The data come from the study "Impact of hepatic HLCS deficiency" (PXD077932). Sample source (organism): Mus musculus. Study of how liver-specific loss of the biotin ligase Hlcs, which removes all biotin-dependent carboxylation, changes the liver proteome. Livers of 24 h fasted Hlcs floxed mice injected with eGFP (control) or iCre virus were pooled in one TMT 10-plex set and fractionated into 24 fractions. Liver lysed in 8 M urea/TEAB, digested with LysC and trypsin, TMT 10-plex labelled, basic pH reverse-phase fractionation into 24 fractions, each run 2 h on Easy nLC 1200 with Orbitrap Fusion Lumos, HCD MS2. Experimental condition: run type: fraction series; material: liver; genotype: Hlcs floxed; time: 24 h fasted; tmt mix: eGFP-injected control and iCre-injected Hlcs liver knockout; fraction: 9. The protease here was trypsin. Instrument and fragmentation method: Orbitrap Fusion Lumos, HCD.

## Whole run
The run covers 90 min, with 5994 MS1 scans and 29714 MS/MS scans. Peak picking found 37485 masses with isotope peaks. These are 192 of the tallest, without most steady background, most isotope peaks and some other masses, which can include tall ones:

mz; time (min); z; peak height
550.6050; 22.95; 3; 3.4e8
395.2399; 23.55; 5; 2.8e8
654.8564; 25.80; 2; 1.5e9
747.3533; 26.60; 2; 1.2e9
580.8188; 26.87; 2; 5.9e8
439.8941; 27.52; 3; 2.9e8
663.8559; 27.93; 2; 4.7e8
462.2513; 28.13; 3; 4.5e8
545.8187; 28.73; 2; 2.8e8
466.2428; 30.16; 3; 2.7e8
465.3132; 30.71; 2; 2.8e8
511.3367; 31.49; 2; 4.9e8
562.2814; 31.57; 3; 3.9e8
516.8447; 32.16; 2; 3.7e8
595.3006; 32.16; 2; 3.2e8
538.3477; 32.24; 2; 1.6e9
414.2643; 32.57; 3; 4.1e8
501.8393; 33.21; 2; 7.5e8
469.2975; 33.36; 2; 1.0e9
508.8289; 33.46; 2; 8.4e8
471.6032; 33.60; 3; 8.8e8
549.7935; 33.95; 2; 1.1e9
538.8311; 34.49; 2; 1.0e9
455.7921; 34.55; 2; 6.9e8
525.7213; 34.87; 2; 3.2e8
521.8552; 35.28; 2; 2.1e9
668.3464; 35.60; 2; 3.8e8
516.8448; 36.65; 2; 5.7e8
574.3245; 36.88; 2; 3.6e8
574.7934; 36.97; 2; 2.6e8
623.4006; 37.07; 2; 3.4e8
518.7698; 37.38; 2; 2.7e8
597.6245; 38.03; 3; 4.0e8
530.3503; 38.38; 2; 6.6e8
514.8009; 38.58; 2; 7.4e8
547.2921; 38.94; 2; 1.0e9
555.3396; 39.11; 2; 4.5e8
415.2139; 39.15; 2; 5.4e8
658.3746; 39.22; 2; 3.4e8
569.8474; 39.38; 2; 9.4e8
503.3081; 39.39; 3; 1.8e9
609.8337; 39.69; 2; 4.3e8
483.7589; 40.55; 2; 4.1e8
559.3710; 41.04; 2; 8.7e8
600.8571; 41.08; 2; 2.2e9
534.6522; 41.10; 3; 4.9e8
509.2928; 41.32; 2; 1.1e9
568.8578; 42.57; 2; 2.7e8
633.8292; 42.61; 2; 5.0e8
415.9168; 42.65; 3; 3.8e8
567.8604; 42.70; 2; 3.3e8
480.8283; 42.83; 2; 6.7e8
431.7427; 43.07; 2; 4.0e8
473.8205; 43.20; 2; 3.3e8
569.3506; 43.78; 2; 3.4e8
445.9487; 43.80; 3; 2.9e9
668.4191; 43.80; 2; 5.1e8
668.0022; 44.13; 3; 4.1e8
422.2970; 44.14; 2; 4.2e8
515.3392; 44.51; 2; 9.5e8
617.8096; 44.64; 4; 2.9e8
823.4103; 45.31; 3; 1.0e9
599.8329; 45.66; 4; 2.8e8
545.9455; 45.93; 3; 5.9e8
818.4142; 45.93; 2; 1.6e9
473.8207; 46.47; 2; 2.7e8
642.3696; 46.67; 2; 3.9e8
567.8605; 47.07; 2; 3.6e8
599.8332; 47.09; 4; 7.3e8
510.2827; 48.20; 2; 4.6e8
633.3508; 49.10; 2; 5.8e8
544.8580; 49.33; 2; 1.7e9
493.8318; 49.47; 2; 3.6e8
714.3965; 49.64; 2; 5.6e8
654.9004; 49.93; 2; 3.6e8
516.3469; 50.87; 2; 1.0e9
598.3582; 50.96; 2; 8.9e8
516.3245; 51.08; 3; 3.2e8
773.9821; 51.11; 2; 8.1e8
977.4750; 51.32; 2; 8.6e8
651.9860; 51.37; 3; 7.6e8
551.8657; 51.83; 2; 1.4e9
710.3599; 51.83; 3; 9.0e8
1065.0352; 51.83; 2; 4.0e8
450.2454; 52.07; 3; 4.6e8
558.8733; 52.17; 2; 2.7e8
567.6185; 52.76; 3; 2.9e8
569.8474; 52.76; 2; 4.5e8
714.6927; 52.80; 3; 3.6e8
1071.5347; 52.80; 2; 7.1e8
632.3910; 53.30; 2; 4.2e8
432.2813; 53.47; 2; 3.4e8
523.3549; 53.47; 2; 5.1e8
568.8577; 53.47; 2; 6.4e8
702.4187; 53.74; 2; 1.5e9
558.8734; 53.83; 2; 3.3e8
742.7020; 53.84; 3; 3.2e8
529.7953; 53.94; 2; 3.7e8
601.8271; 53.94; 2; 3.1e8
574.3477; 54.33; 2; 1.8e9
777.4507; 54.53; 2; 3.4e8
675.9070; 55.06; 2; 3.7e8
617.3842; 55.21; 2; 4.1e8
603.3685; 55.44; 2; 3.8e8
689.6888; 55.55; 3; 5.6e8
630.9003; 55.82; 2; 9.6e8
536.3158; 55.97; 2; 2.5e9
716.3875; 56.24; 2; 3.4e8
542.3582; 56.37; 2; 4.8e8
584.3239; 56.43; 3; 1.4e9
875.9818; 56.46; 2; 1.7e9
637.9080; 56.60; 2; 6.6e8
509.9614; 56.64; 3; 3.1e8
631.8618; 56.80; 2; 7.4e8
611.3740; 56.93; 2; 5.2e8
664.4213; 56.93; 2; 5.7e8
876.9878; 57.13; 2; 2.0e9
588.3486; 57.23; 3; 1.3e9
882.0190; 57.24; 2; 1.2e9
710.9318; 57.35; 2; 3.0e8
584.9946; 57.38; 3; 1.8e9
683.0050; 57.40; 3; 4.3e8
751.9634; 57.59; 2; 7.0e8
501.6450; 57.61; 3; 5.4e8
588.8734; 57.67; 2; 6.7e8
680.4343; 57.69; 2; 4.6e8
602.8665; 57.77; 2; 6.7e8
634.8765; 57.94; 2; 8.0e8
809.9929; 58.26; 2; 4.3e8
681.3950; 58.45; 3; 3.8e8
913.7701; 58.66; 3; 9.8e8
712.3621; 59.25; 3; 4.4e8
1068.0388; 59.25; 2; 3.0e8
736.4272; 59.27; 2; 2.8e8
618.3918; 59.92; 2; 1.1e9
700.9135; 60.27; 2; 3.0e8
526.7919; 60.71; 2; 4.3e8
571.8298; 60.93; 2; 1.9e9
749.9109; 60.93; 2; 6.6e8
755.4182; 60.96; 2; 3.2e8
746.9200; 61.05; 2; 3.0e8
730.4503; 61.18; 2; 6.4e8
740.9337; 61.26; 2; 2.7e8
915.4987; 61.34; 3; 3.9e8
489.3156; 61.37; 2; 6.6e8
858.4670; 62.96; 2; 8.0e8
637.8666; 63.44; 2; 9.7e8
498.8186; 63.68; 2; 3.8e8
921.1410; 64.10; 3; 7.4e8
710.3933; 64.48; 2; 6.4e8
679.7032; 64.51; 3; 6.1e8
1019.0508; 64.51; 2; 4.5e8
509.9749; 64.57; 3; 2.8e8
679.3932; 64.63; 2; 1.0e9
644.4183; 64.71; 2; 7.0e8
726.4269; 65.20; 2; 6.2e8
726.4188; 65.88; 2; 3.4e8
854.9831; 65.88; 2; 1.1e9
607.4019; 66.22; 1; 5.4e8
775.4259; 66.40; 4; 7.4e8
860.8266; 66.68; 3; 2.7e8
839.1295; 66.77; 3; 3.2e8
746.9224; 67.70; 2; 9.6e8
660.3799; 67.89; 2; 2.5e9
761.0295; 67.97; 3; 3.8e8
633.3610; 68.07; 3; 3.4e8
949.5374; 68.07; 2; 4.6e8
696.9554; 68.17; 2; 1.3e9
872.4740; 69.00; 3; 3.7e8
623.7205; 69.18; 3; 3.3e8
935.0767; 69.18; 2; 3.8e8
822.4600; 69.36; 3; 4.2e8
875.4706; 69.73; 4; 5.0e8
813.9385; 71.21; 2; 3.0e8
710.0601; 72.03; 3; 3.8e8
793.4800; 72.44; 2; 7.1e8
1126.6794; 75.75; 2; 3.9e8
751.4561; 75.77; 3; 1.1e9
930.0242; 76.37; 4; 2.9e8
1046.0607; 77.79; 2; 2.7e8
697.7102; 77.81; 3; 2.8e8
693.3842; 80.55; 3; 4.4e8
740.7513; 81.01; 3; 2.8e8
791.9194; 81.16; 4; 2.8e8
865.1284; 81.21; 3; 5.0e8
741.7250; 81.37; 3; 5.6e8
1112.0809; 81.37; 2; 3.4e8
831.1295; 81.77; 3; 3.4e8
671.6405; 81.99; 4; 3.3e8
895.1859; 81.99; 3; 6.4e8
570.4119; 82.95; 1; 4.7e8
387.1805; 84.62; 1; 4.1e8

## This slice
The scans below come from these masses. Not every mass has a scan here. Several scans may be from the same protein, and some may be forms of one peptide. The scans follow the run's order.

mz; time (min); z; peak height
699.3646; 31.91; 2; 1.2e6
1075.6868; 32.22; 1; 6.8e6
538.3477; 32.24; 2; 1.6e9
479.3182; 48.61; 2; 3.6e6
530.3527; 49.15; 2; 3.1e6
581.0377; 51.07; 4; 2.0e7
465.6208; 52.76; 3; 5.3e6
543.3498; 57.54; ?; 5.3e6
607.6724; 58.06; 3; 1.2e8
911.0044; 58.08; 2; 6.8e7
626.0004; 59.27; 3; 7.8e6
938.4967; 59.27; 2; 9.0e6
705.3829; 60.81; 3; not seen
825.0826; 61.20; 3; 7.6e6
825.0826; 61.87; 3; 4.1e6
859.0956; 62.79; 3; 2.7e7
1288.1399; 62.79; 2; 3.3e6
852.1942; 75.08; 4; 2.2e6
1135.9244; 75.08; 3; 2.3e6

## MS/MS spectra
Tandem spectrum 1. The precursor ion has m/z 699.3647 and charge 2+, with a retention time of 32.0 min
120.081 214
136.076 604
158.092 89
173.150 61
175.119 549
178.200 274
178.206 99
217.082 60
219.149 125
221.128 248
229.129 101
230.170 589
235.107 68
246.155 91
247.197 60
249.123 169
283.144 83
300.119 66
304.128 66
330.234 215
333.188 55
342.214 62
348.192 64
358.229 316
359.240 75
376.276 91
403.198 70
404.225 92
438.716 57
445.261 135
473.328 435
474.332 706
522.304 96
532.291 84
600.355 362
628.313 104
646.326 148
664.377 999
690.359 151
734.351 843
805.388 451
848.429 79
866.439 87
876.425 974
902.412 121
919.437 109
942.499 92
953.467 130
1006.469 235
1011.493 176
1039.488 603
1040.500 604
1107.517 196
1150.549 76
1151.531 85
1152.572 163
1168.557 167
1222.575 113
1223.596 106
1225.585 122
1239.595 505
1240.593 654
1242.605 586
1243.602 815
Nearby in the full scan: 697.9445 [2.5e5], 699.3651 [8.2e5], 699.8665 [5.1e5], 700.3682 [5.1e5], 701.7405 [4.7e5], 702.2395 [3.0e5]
Fragment assignments: y6 (664.377), b7 (876.425), b5 (734.351), immonium Y (136.076), y10 (1040.500), b8 (1039.488), whole tag (230.170), y1 (175.119), b6 (805.388), b1 (358.229), a1 (330.234), a8 (1011.493), b9 (1152.572), precursor-H2O²⁺ (690.359), b2 (445.261), y9 (953.467), y2-NH3 (229.129), y4 (522.304), y2 (246.155), y1-NH3 (158.092), y8 (866.439), b3 (532.291), y8-H2O (848.429), y3 (359.240), int AY (235.107), int AYL (348.192), y3-NH3 (342.214)
Proposed sequence: [TMT6plex]-QSSSDAAYLAR (0.99)
From: 3-ketoacyl-CoA thiolase, mitochondrial (Acaa2, Q8BWT1)

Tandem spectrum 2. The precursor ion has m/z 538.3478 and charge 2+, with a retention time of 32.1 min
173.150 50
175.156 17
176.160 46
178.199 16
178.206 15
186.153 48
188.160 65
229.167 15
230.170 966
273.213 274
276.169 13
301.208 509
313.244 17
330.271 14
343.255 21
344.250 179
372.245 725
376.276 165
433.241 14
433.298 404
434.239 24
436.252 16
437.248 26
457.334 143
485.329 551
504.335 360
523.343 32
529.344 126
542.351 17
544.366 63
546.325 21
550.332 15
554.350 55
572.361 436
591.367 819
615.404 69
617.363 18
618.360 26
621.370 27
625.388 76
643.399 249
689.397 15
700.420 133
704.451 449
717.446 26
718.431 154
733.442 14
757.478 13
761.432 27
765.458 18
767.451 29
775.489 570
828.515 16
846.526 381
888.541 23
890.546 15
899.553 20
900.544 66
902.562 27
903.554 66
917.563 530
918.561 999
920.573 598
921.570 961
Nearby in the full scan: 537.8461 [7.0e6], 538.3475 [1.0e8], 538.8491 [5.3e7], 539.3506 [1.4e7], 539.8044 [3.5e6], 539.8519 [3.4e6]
Fragment assignments: whole tag (230.170), y4 (591.367), b2 (372.245), y6 (775.489), b3 (485.329), b1 (301.208), y5 (704.451), b4 (572.361), y2 (433.298), y3 (504.335), a1 (273.213), b5 (643.399), a2 (344.250), y1 (376.276), a3 (457.334), b6 (700.420), precursor-H2O²⁺ (529.344), b5-H2O (625.388), a5 (615.404), a4 (544.366), b4-H2O (554.350), y6-H2O (757.478)
Proposed sequence: [TMT6plex]-AALSAGK[TMT6plex] (0.99)
From: 3-ketoacyl-CoA thiolase, mitochondrial (Acaa2, Q8BWT1) (or a close relative)

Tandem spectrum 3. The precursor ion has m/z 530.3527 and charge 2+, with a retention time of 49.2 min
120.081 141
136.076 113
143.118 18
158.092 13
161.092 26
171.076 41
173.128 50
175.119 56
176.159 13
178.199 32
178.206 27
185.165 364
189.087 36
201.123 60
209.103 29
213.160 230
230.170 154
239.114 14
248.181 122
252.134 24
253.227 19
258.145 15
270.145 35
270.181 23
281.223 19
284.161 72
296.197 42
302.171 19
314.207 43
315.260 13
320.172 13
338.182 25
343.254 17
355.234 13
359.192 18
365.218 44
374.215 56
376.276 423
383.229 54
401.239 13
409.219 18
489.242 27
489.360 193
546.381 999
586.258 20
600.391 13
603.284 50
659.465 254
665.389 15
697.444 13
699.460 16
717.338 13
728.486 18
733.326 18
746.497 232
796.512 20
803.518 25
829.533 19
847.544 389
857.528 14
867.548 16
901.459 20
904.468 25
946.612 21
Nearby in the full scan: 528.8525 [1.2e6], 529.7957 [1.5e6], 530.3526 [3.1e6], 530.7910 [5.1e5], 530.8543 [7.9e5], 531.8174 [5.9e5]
Fragment assignments: y3 (546.381), y1 (376.276), y6 (847.544), a2 (185.165), y4 (659.465), y5 (746.497), b2 (213.160), y2 (489.360), whole tag (230.170), int TSL-H2O (284.161), int VT (201.123), b4-H2O (383.229), int VT-CO (173.128), b3 (314.207), b3-H2O (296.197), int TS-H2O (171.076), int TS (189.087), int TS-CO (161.092), y7 (946.612), int TSL (302.171), y6-H2O (829.533), y5-H2O (728.486), int TSLG (359.192), int SLG (258.145), b4 (401.239)
Proposed sequence: IVTSLGLK[TMT6plex] (0.99)
From: Elongation factor-like GTPase 1 (Efl1, Q8C0D5)

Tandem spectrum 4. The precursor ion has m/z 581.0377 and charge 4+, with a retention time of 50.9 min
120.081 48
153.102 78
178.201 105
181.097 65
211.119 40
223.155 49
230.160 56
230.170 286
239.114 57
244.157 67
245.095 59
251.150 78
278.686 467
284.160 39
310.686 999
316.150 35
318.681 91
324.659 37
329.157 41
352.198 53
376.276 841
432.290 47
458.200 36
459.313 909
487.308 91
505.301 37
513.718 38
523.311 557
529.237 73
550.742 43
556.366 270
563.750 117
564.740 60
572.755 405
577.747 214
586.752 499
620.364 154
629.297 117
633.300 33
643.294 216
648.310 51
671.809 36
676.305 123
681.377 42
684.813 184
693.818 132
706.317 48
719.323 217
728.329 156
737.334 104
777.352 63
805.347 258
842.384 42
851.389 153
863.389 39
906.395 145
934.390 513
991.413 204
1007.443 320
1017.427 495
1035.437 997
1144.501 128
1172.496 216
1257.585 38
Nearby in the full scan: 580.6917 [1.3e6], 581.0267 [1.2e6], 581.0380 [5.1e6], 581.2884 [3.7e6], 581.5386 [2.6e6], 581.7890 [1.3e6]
Fragment assignments: y3²⁺ (310.686), b9 (1035.437), y2-CH4SO (459.313), y1 (376.276), y2 (523.311), b8 (934.390), b10²⁺ (586.752), b9-H2O (1017.427), y3-CH4SO²⁺ (278.686), a9 (1007.443), whole tag (230.170), y3-CH4SO (556.366), b7 (805.347), b11²⁺ (643.294), b10 (1172.496), b10-H2O²⁺ (577.747), b12-H2O²⁺ (684.813), b13-H2O²⁺ (728.329), y3 (620.364), b15²⁺ (851.389), a8 (906.395), b12²⁺ (693.818), a10 (1144.501), b6 (676.305), b13²⁺ (737.334), int HL (251.150), b5 (529.237), a7 (777.352), int PM[Oxidation] (245.095), int TH (239.114), int THL (352.198), a6 (648.310), int HL-CO (223.155), immonium F (120.081), b15-H2O²⁺ (842.384), b3 (329.157), int TH-CO (211.119), y2-H2O (505.301), b4 (458.200), int SLD (316.150)
Proposed sequence: GDREAFEETHLTSLDPM[Oxidation]K[TMT6plex] (0.99)
From: Pyridoxine-5'-phosphate oxidase (Pnpo, Q91XF0)

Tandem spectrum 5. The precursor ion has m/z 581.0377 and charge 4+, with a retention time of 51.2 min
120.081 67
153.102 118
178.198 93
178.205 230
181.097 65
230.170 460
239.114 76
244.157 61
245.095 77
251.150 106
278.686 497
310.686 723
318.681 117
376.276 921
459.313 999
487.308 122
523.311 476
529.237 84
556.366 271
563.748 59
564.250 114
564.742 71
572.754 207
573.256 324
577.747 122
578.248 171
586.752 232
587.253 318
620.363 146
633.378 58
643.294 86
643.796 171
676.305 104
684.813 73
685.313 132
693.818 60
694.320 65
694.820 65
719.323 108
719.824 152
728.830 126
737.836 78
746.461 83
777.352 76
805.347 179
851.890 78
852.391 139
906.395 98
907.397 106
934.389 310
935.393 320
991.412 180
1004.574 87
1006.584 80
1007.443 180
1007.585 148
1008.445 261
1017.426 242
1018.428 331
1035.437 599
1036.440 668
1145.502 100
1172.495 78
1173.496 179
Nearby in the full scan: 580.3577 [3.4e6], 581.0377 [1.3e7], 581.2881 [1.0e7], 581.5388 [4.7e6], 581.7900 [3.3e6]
The same precursor as scan 4 and at about the same time. Shared peaks include that scan's b10, b10²⁺, b11²⁺, b12²⁺, y1, y2, y3 and y3²⁺.
Fragment assignments: y2-CH4SO (459.313), y1 (376.276), y3²⁺ (310.686), b9+i (1036.440), b9 (1035.437), y3-CH4SO²⁺ (278.686), y2 (523.311), whole tag (230.170), b8+i (935.393), b10²⁺+i (587.253), b8 (934.389), y3-CH4SO (556.366), b9-H2O (1017.426), b10²⁺ (586.752), a9 (1007.443), b7 (805.347), b10-H2O²⁺+i (578.248), y3 (620.363), b10-H2O²⁺ (577.747), int HL (251.150), a8+i (907.397), b6 (676.305), a8 (906.395), b11²⁺ (643.294), b5 (529.237), b10 (1172.495), int PM[Oxidation] (245.095), int TH (239.114), a7 (777.352), b12-H2O²⁺ (684.813), immonium F (120.081), b12²⁺+2i (694.820), b12²⁺+i (694.320), b12²⁺ (693.818)
Proposed sequence: GDREAFEETHLTSLDPM[Oxidation]K[TMT6plex] (0.98)
From: Pyridoxine-5'-phosphate oxidase (Pnpo, Q91XF0)

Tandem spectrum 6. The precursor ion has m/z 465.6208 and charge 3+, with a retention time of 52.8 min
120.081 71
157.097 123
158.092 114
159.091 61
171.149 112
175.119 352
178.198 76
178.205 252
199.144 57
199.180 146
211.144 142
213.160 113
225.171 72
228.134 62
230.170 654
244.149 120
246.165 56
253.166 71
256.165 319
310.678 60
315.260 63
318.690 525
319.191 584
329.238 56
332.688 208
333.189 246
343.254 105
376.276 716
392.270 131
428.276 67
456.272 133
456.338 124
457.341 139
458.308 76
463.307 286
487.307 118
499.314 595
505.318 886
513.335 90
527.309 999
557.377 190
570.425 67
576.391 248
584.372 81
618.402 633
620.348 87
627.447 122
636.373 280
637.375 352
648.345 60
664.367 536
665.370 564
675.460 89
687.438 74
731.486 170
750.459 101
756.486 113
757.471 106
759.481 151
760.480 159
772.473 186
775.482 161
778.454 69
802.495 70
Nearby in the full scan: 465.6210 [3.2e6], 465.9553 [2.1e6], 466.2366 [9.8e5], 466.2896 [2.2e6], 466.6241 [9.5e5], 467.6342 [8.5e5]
Fragment assignments: b4 (527.309), y2 (505.318), y1 (376.276), whole tag (230.170), y3 (618.402), a4 (499.314), b5 (664.367), a5 (636.373), b5²⁺ (332.688), y4 (731.486), b3 (456.272), y2-H2O (487.307), y2²⁺ (253.166), a3 (428.276), immonium W (159.091)
Proposed sequence: RLWAHLIEK[TMT6plex] (0.99)
From: Methylmalonyl-CoA mutase, mitochondrial (Mmut, P16332)

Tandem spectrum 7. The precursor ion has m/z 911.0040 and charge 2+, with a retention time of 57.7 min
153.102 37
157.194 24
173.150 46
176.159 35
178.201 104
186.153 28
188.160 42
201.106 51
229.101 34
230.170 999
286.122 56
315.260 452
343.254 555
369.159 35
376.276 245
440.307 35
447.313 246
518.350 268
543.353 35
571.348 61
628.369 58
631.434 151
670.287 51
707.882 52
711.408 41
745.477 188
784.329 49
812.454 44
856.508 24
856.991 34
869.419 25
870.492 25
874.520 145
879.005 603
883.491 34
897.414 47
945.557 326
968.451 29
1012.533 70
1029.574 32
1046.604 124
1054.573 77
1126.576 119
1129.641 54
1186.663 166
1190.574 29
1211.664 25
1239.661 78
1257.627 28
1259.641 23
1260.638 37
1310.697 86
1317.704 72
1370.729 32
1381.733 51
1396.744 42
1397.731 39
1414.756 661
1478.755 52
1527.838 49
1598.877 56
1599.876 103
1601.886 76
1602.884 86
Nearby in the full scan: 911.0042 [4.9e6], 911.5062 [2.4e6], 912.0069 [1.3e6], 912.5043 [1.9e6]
Fragment assignments: whole tag (230.170), y12-CH4SO (1414.756), precursor-CH4SO²⁺ (879.005), b1 (343.254), a1 (315.260), y7 (945.557), y3 (518.350), y2 (447.313), y1 (376.276), y5 (745.477), y10-CH4SO (1186.663), y4 (631.434), y6 (874.520), y8 (1046.604), b9-CH4SO (1126.576), b11-CH4SO (1310.697), b10-CH4SO (1239.661), y11-CH4SO (1317.704), b8-CH4SO (1012.533), b3 (571.348), b4 (628.369), int PMG (286.122), y9-CH4SO (1129.641), y12 (1478.755), b12-CH4SO (1381.733), b6-CH4SO (812.454), b5-CH4SO (711.408), b2 (440.307), a3 (543.353), b7-CH4SO (883.491), y8-NH3 (1029.574), b9 (1190.574), y6-H2O (856.508)
Proposed sequence: [TMT6plex]-LPMGM[Oxidation]TAENLAAK[TMT6plex] (0.99)
From: 3-ketoacyl-CoA thiolase, mitochondrial (Acaa2, Q8BWT1)

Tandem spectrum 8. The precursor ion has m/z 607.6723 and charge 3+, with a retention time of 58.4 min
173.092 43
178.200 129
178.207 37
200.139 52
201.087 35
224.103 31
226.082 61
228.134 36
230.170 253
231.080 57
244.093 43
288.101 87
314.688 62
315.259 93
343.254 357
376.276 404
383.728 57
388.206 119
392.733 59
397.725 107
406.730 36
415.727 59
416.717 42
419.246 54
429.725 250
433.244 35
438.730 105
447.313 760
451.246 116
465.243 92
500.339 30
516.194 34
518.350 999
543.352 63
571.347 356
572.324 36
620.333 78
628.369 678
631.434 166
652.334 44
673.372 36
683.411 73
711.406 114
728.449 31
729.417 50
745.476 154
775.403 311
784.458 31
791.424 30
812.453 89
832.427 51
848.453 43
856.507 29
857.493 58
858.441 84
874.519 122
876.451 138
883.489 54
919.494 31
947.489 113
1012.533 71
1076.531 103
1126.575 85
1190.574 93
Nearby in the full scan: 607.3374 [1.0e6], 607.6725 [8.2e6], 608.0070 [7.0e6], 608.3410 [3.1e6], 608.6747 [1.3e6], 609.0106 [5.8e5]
Same neutral mass as scan 7, in a different charge state. Shared peaks include that scan's b4, b9, y1, y2, y3, y4, y5 and y6.
Fragment assignments: y3 (518.350), y2 (447.313), b4 (628.369), y1 (376.276), b1 (343.254), b3 (571.347), b5 (775.403), whole tag (230.170), y4 (631.434), y5 (745.476), b6 (876.451), y6 (874.519), b5-CH4SO (711.406), b7 (947.489), b8 (1076.531), a1 (315.259), b9 (1190.574), b6-CH4SO (812.453), b9-CH4SO (1126.575), b6-H2O (858.441), b8-CH4SO (1012.533), a3 (543.352), int EN-H2O (226.082), y6-NH3 (857.493), b7-CH4SO (883.489), int NL-CO (200.139), int EN (244.093), int TA (173.092), a6 (848.453), int NL (228.134), int AE (201.087), y5-NH3 (728.449), a7 (919.494), y3-H2O (500.339), y6-H2O (856.507)
Proposed sequence: [TMT6plex]-LPMGM[Oxidation]TAENLAAK[TMT6plex] (0.99)
From: 3-ketoacyl-CoA thiolase, mitochondrial (Acaa2, Q8BWT1)

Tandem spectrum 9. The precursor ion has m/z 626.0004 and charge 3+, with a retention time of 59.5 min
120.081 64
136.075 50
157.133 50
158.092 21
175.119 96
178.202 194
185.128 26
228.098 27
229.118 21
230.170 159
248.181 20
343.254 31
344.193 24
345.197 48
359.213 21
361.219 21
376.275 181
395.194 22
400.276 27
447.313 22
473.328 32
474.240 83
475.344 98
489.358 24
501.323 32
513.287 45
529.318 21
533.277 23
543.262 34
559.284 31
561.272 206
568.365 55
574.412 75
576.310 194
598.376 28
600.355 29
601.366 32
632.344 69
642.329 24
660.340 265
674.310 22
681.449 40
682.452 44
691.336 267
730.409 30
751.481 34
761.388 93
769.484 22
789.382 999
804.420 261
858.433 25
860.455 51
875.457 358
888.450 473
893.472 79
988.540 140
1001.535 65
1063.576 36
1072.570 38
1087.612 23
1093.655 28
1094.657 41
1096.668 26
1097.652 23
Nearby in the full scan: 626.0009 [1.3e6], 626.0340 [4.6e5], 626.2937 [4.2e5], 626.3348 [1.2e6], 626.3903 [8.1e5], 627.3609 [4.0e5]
Fragment assignments: b5 (789.382), b6 (888.450), y8 (875.457), y6 (691.336), b4 (660.340), y7 (804.420), b3 (561.272), y5 (576.310), whole tag (230.170), y9 (988.540), y1 (175.119), a5 (761.388), b2 (474.240), a4 (632.344), b7 (1001.535), a6 (860.455), int LA-CO (157.133), b8 (1072.570), b3-H2O (543.262), y5-NH3 (559.284), int LA (185.128), y8-NH3 (858.433), b4-H2O (642.329), y3-NH3 (344.193), a3 (533.277), y10 (1087.612), y6-NH3 (674.310), int VE (229.118), b1 (359.213), y1-NH3 (158.092), y3 (361.219)
Proposed sequence: [TMT6plex]-EDSVEVLAIDNTSVR (0.99)
From: Methylmalonyl-CoA mutase, mitochondrial (Mmut, P16332)

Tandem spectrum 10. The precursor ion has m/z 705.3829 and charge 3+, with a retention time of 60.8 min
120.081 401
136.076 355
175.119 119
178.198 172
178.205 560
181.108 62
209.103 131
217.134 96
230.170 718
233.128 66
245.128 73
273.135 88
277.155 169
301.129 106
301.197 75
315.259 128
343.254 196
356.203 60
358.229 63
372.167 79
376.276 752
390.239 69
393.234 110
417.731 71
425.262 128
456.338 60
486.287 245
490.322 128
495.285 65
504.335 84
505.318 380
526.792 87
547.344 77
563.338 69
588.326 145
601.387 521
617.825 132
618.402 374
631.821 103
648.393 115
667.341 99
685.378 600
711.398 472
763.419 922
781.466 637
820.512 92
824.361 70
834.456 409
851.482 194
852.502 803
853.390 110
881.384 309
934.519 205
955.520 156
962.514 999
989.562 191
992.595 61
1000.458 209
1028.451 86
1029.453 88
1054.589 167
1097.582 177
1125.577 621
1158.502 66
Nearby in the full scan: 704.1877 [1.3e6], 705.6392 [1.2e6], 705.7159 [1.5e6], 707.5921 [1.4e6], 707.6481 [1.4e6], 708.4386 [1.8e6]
Fragment assignments: b7 (962.514), b5 (763.419), y5 (852.502), y1 (376.276), whole tag (230.170), y4 (781.466), b8 (1125.577), b6 (834.456), immonium F (120.081), y2 (505.318), y3 (618.402), immonium Y (136.076), a7 (934.519), b1 (343.254), y6 (989.562), a8 (1097.582), int YI (277.155), int HA (209.103), b2 (490.322), a1 (315.259), b4 (648.393), int YH (301.129), b9²⁺ (631.821), b10²⁺ (667.341), int YH-CO (273.135), int YHA (372.167), b3 (547.344), y6²⁺ (495.285), int HA-CO (181.108)
Proposed sequence: [TMT6plex]-LFGTDAQYHAYIEK[TMT6plex] (0.99)
From: Methylsterol monooxygenase 1 (Msmo1, Q9CRA4)

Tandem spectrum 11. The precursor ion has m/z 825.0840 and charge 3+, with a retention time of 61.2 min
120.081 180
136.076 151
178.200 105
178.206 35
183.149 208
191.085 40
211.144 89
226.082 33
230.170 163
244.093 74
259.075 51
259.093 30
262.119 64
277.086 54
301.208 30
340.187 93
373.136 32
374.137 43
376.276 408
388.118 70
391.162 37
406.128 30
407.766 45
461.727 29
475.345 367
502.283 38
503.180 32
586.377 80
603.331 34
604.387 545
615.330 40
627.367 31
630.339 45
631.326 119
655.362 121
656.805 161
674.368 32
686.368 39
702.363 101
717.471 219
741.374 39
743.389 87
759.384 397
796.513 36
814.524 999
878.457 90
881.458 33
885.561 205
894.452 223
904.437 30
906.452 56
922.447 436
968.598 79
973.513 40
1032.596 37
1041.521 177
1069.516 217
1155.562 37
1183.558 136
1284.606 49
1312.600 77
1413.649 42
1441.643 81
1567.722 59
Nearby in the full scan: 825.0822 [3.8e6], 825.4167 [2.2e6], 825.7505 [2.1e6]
Fragment assignments: y5 (814.524), y3 (604.387), y1 (376.276), y2 (475.345), y4 (717.471), int PI-CO (183.149), y6 (885.561), immonium F (120.081), whole tag (230.170), immonium Y (136.076), int PIE (340.187), a7 (878.457), int PI (211.144), b6 (743.389), y3-H2O (586.377), int NE (244.093), int FN (262.119), b7 (906.452), y5²⁺ (407.766), b4 (615.330), b5 (686.368), int FNE (391.162), y5-H2O (796.513), int NE-H2O (226.082), int NEE (373.136), b1 (301.208), int EE (259.093)
Proposed sequence: [TMT6plex]-AANEAGYFNEEM[Dioxidation]APIEVK[TMT6plex] (0.85)
From: 3-ketoacyl-CoA thiolase, mitochondrial (Acaa2, Q8BWT1)

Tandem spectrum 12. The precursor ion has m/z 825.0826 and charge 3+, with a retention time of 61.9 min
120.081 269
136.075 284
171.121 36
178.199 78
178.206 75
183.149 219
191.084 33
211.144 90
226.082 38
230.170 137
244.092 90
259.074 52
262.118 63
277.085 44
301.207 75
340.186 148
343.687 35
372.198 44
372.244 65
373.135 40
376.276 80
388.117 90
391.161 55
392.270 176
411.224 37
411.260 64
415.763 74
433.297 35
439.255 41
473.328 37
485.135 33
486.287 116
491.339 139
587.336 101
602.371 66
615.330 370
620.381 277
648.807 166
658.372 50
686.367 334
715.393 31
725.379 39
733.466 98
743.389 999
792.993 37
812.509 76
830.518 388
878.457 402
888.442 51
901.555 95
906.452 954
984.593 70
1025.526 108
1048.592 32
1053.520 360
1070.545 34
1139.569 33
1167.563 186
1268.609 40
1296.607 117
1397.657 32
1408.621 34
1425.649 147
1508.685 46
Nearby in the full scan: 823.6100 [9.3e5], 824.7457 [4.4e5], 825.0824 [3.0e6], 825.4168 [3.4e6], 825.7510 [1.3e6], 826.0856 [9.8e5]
Fragment assignments: no ion series assigned
Proposed sequence: none found

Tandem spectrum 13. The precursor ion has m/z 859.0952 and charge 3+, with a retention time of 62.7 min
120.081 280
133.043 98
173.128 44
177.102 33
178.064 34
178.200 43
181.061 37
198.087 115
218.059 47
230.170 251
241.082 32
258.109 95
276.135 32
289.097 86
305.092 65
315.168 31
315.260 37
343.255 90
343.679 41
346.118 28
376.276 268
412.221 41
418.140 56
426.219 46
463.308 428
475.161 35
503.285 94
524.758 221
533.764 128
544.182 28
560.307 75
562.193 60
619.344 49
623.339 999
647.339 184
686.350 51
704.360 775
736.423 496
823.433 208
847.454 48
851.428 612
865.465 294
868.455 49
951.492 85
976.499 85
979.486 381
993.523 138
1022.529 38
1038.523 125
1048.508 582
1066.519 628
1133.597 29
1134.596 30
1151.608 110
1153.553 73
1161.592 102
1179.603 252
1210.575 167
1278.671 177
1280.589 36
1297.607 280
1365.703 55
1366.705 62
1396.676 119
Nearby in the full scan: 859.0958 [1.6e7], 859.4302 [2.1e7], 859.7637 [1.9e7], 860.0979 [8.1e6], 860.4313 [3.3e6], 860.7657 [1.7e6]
Fragment assignments: y3 (623.339), b5 (704.360), b8 (1066.519), b6 (851.428), b8-H2O (1048.508), y4 (736.423), y2 (463.308), b7 (979.486), y5 (865.465), immonium F (120.081), y9 (1297.607), y1 (376.276), b9 (1179.603), whole tag (230.170), a6 (823.433), b4 (647.339), b10 (1278.671), y8 (1210.575), y6 (993.523), a8 (1038.523), y10 (1396.676), a9 (1151.608), b9-H2O (1161.592), immonium C(cam) (133.043), int QE (258.109), b2 (503.285), b1 (343.255), int C[Carbamidomethyl]Q (289.097), a7 (951.492), y6-NH3 (976.499), b3 (560.307), y7 (1153.553), int C[Carbamidomethyl]GS (305.092), b11+i (1366.705), int C[Carbamidomethyl]QE (418.140), b11 (1365.703), b5-H2O (686.350), a4 (619.344), y5-H2O (847.454), int C[Carbamidomethyl]G (218.059), a1 (315.260), y9-NH3 (1280.589), int GC[Carbamidomethyl]QE (475.161), int FQ (276.135), int GC[Carbamidomethyl]Q (346.118)
Proposed sequence: [TMT6plex]-LC[Carbamidomethyl]GSGFQSIVSGC[Carbamidomethyl]QEIC[Carbamidomethyl]SK[TMT6plex] (0.99)
From: 3-ketoacyl-CoA thiolase, mitochondrial (Acaa2, Q8BWT1)

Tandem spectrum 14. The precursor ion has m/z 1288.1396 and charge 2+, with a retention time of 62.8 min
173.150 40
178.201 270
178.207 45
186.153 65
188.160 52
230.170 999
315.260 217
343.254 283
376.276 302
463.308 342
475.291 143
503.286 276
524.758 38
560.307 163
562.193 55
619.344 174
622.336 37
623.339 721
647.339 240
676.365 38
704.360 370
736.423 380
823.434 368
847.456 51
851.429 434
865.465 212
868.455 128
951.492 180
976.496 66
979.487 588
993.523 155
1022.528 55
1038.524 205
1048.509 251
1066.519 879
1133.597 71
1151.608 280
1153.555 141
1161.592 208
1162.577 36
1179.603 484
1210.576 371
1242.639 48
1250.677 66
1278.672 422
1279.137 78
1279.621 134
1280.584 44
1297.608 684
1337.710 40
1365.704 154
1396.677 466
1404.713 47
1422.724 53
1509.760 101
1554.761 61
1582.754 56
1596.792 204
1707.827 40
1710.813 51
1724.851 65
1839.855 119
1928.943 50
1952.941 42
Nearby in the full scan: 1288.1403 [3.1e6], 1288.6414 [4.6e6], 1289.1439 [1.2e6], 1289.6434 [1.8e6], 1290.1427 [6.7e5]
The same neutral mass as scan 13, at another charge and at about the same time. Shared peaks include scan 13's y3, y4, y5, y6, y7, y8, y9 and y10.
Fragment assignments: whole tag (230.170), b8 (1066.519), y3 (623.339), y9 (1297.608), b7 (979.487), b9 (1179.603), y10 (1396.677), b6 (851.429), b10 (1278.672), y4 (736.423), y8 (1210.576), b5 (704.360), a6 (823.434), y2 (463.308), y1 (376.276), b1 (343.254), a9 (1151.608), b2 (503.286), b8-H2O (1048.509), b4 (647.339), a1 (315.260), y5 (865.465), b9-H2O (1161.592), a8 (1038.524), y12 (1596.792), a7 (951.492), a4 (619.344), b3 (560.307), y6 (993.523), b11 (1365.704), a2 (475.291), y7 (1153.555), precursor-NH3²⁺ (1279.621), b15 (1839.855), y11 (1509.760), precursor-H2O²⁺ (1279.137), y6-NH3 (976.496), a10 (1250.677), y13 (1724.851), a13 (1554.761), b13 (1582.754), b12 (1422.724), b14 (1710.813), y5-H2O (847.456), y15 (1928.943), b12-H2O (1404.713), y9-NH3 (1280.584), b16 (1952.941), y13-NH3 (1707.827), a11 (1337.710), a5 (676.365), b9-NH3 (1162.577)
Proposed sequence: [TMT6plex]-LC[Carbamidomethyl]GSGFQSIVSGC[Carbamidomethyl]QEIC[Carbamidomethyl]SK[TMT6plex] (0.99)
From: 3-ketoacyl-CoA thiolase, mitochondrial (Acaa2, Q8BWT1)

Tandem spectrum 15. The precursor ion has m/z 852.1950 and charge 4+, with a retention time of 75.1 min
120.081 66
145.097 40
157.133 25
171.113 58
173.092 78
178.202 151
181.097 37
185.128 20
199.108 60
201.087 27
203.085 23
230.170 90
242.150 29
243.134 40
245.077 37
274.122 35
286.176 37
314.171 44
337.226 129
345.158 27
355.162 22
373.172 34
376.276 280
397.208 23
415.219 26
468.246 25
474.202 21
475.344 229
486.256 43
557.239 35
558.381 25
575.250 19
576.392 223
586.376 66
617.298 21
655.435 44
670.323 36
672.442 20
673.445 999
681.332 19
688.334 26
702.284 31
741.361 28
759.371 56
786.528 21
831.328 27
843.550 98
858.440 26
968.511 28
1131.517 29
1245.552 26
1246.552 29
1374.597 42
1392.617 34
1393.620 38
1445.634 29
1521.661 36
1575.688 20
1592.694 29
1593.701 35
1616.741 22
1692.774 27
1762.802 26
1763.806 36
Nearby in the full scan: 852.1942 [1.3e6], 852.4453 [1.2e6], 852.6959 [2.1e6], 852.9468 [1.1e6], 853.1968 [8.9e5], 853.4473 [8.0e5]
Fragment assignments: y4 (673.445), y1 (376.276), y2 (475.344), y3 (576.392), y4²⁺ (337.226), y6 (843.550), whole tag (230.170), b2 (173.092), immonium F (120.081), int PT (199.108), int AV (171.113), b8 (759.371), int AIE (314.171), y4-H2O (655.435), b5 (486.256), int IE (243.134), a2 (145.097), int DE (245.077), int PT-H2O (181.097), b3 (286.176), b7-H2O (670.323), int AMA (274.122), int AAV (242.150), b8-H2O (741.361), int EA (201.087), int AMAA (345.158), b9 (858.440), b7 (688.334), b4 (415.219), b5-H2O (468.246), int AI-CO (157.133), y3-H2O (558.381), b4-H2O (397.208), int AM (203.085), b6 (617.298), y5 (786.528), int AI (185.128)
Proposed sequence: TAIEAMAAVFGGTQSLHTNSFDEALGLPTVK[TMT6plex] (0.90)
From: Methylmalonyl-CoA mutase, mitochondrial (Mmut, P16332)

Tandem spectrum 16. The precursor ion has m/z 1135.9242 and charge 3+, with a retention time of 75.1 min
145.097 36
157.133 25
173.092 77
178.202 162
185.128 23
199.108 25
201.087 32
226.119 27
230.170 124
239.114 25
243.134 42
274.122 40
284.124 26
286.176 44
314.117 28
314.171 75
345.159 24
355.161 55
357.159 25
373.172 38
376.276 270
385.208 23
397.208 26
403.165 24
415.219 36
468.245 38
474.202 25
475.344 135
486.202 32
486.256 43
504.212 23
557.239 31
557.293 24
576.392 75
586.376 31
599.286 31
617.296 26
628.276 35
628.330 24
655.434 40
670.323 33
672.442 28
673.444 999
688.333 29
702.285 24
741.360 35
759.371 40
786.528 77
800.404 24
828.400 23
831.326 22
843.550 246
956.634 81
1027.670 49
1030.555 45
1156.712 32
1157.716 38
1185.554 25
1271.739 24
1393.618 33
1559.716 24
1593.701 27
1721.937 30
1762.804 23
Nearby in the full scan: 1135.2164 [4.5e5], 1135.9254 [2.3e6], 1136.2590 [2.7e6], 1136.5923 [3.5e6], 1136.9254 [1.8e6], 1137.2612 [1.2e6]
The same neutral mass as scan 15, at another charge and at about the same time. Recurring here: scan 15's b7, b8, y1, y2, y3, y4, y5 and y6.
Fragment assignments: y4 (673.444), y1 (376.276), y6 (843.550), y2 (475.344), whole tag (230.170), y7 (956.634), y5 (786.528), b2 (173.092), int AIE (314.171), y3 (576.392), y8 (1027.670), b3 (286.176), b5 (486.256), int IE (243.134), b8 (759.371), y4-H2O (655.434), int AMA (274.122), b5-H2O (468.245), y9+i (1157.716), b4 (415.219), a2 (145.097), b8-H2O (741.360), b7-H2O (670.323), int EA (201.087), y9 (1156.712), b6-H2O (599.286), b7 (688.333), b4-H2O (397.208), b6 (617.296), int AI-CO (157.133), int PT (199.108), int HT (239.114), y10 (1271.739), int AMAA (345.159), int EAMA (403.165), int AI (185.128), int AIEA (385.208)
Proposed sequence: TAIEAMAAVFGGTQSLHTNSFDEALGLPTVK[TMT6plex] (0.99)
From: Methylmalonyl-CoA mutase, mitochondrial (Mmut, P16332)

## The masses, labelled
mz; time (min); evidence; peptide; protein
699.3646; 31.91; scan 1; [TMT6plex]-QSSSDAAYLAR; Acaa2
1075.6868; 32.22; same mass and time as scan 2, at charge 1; [TMT6plex]-AALSAGK[TMT6plex]; Acaa2 (or a close relative)
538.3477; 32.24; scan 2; [TMT6plex]-AALSAGK[TMT6plex]; Acaa2 (or a close relative)
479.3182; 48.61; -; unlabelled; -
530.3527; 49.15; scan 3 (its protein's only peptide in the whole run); IVTSLGLK[TMT6plex]; Efl1 (rests on one peptide)
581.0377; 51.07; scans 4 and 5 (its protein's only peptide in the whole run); GDREAFEETHLTSLDPM[Oxidation]K[TMT6plex]; Pnpo (rests on one peptide)
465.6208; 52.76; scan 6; RLWAHLIEK[TMT6plex]; Mmut
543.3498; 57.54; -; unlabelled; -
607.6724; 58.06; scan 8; [TMT6plex]-LPMGM[Oxidation]TAENLAAK[TMT6plex]; Acaa2
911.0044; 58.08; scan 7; [TMT6plex]-LPMGM[Oxidation]TAENLAAK[TMT6plex]; Acaa2
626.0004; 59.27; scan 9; [TMT6plex]-EDSVEVLAIDNTSVR; Mmut
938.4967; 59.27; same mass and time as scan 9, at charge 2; [TMT6plex]-EDSVEVLAIDNTSVR; Mmut
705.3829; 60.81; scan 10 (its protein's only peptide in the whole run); [TMT6plex]-LFGTDAQYHAYIEK[TMT6plex]; Msmo1 (rests on one peptide)
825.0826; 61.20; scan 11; [TMT6plex]-AANEAGYFNEEM[Dioxidation]APIEVK[TMT6plex]; Acaa2
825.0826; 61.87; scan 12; unlabelled; -
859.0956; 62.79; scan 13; [TMT6plex]-LC[Carbamidomethyl]GSGFQSIVSGC[Carbamidomethyl]QEIC[Carbamidomethyl]SK[TMT6plex]; Acaa2
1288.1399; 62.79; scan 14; [TMT6plex]-LC[Carbamidomethyl]GSGFQSIVSGC[Carbamidomethyl]QEIC[Carbamidomethyl]SK[TMT6plex]; Acaa2
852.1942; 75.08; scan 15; TAIEAMAAVFGGTQSLHTNSFDEALGLPTVK[TMT6plex]; Mmut
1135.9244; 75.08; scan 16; TAIEAMAAVFGGTQSLHTNSFDEALGLPTVK[TMT6plex]; Mmut

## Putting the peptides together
- Scans 1, 2, 7, 8, 11, 13 and 14: 5 peptides of 3-ketoacyl-CoA thiolase, mitochondrial (Acaa2, Q8BWT1). These scans cover residues 39-45, 61-71, 91-109, 159-171 and 192-209 of its 397 residues. 1 of the peptides could also come from a close relative.
- Scans 6, 9, 15 and 16: 3 peptides of Methylmalonyl-CoA mutase, mitochondrial (Mmut, P16332). These scans cover residues 325-333, 368-398 and 495-509 of its 748 residues.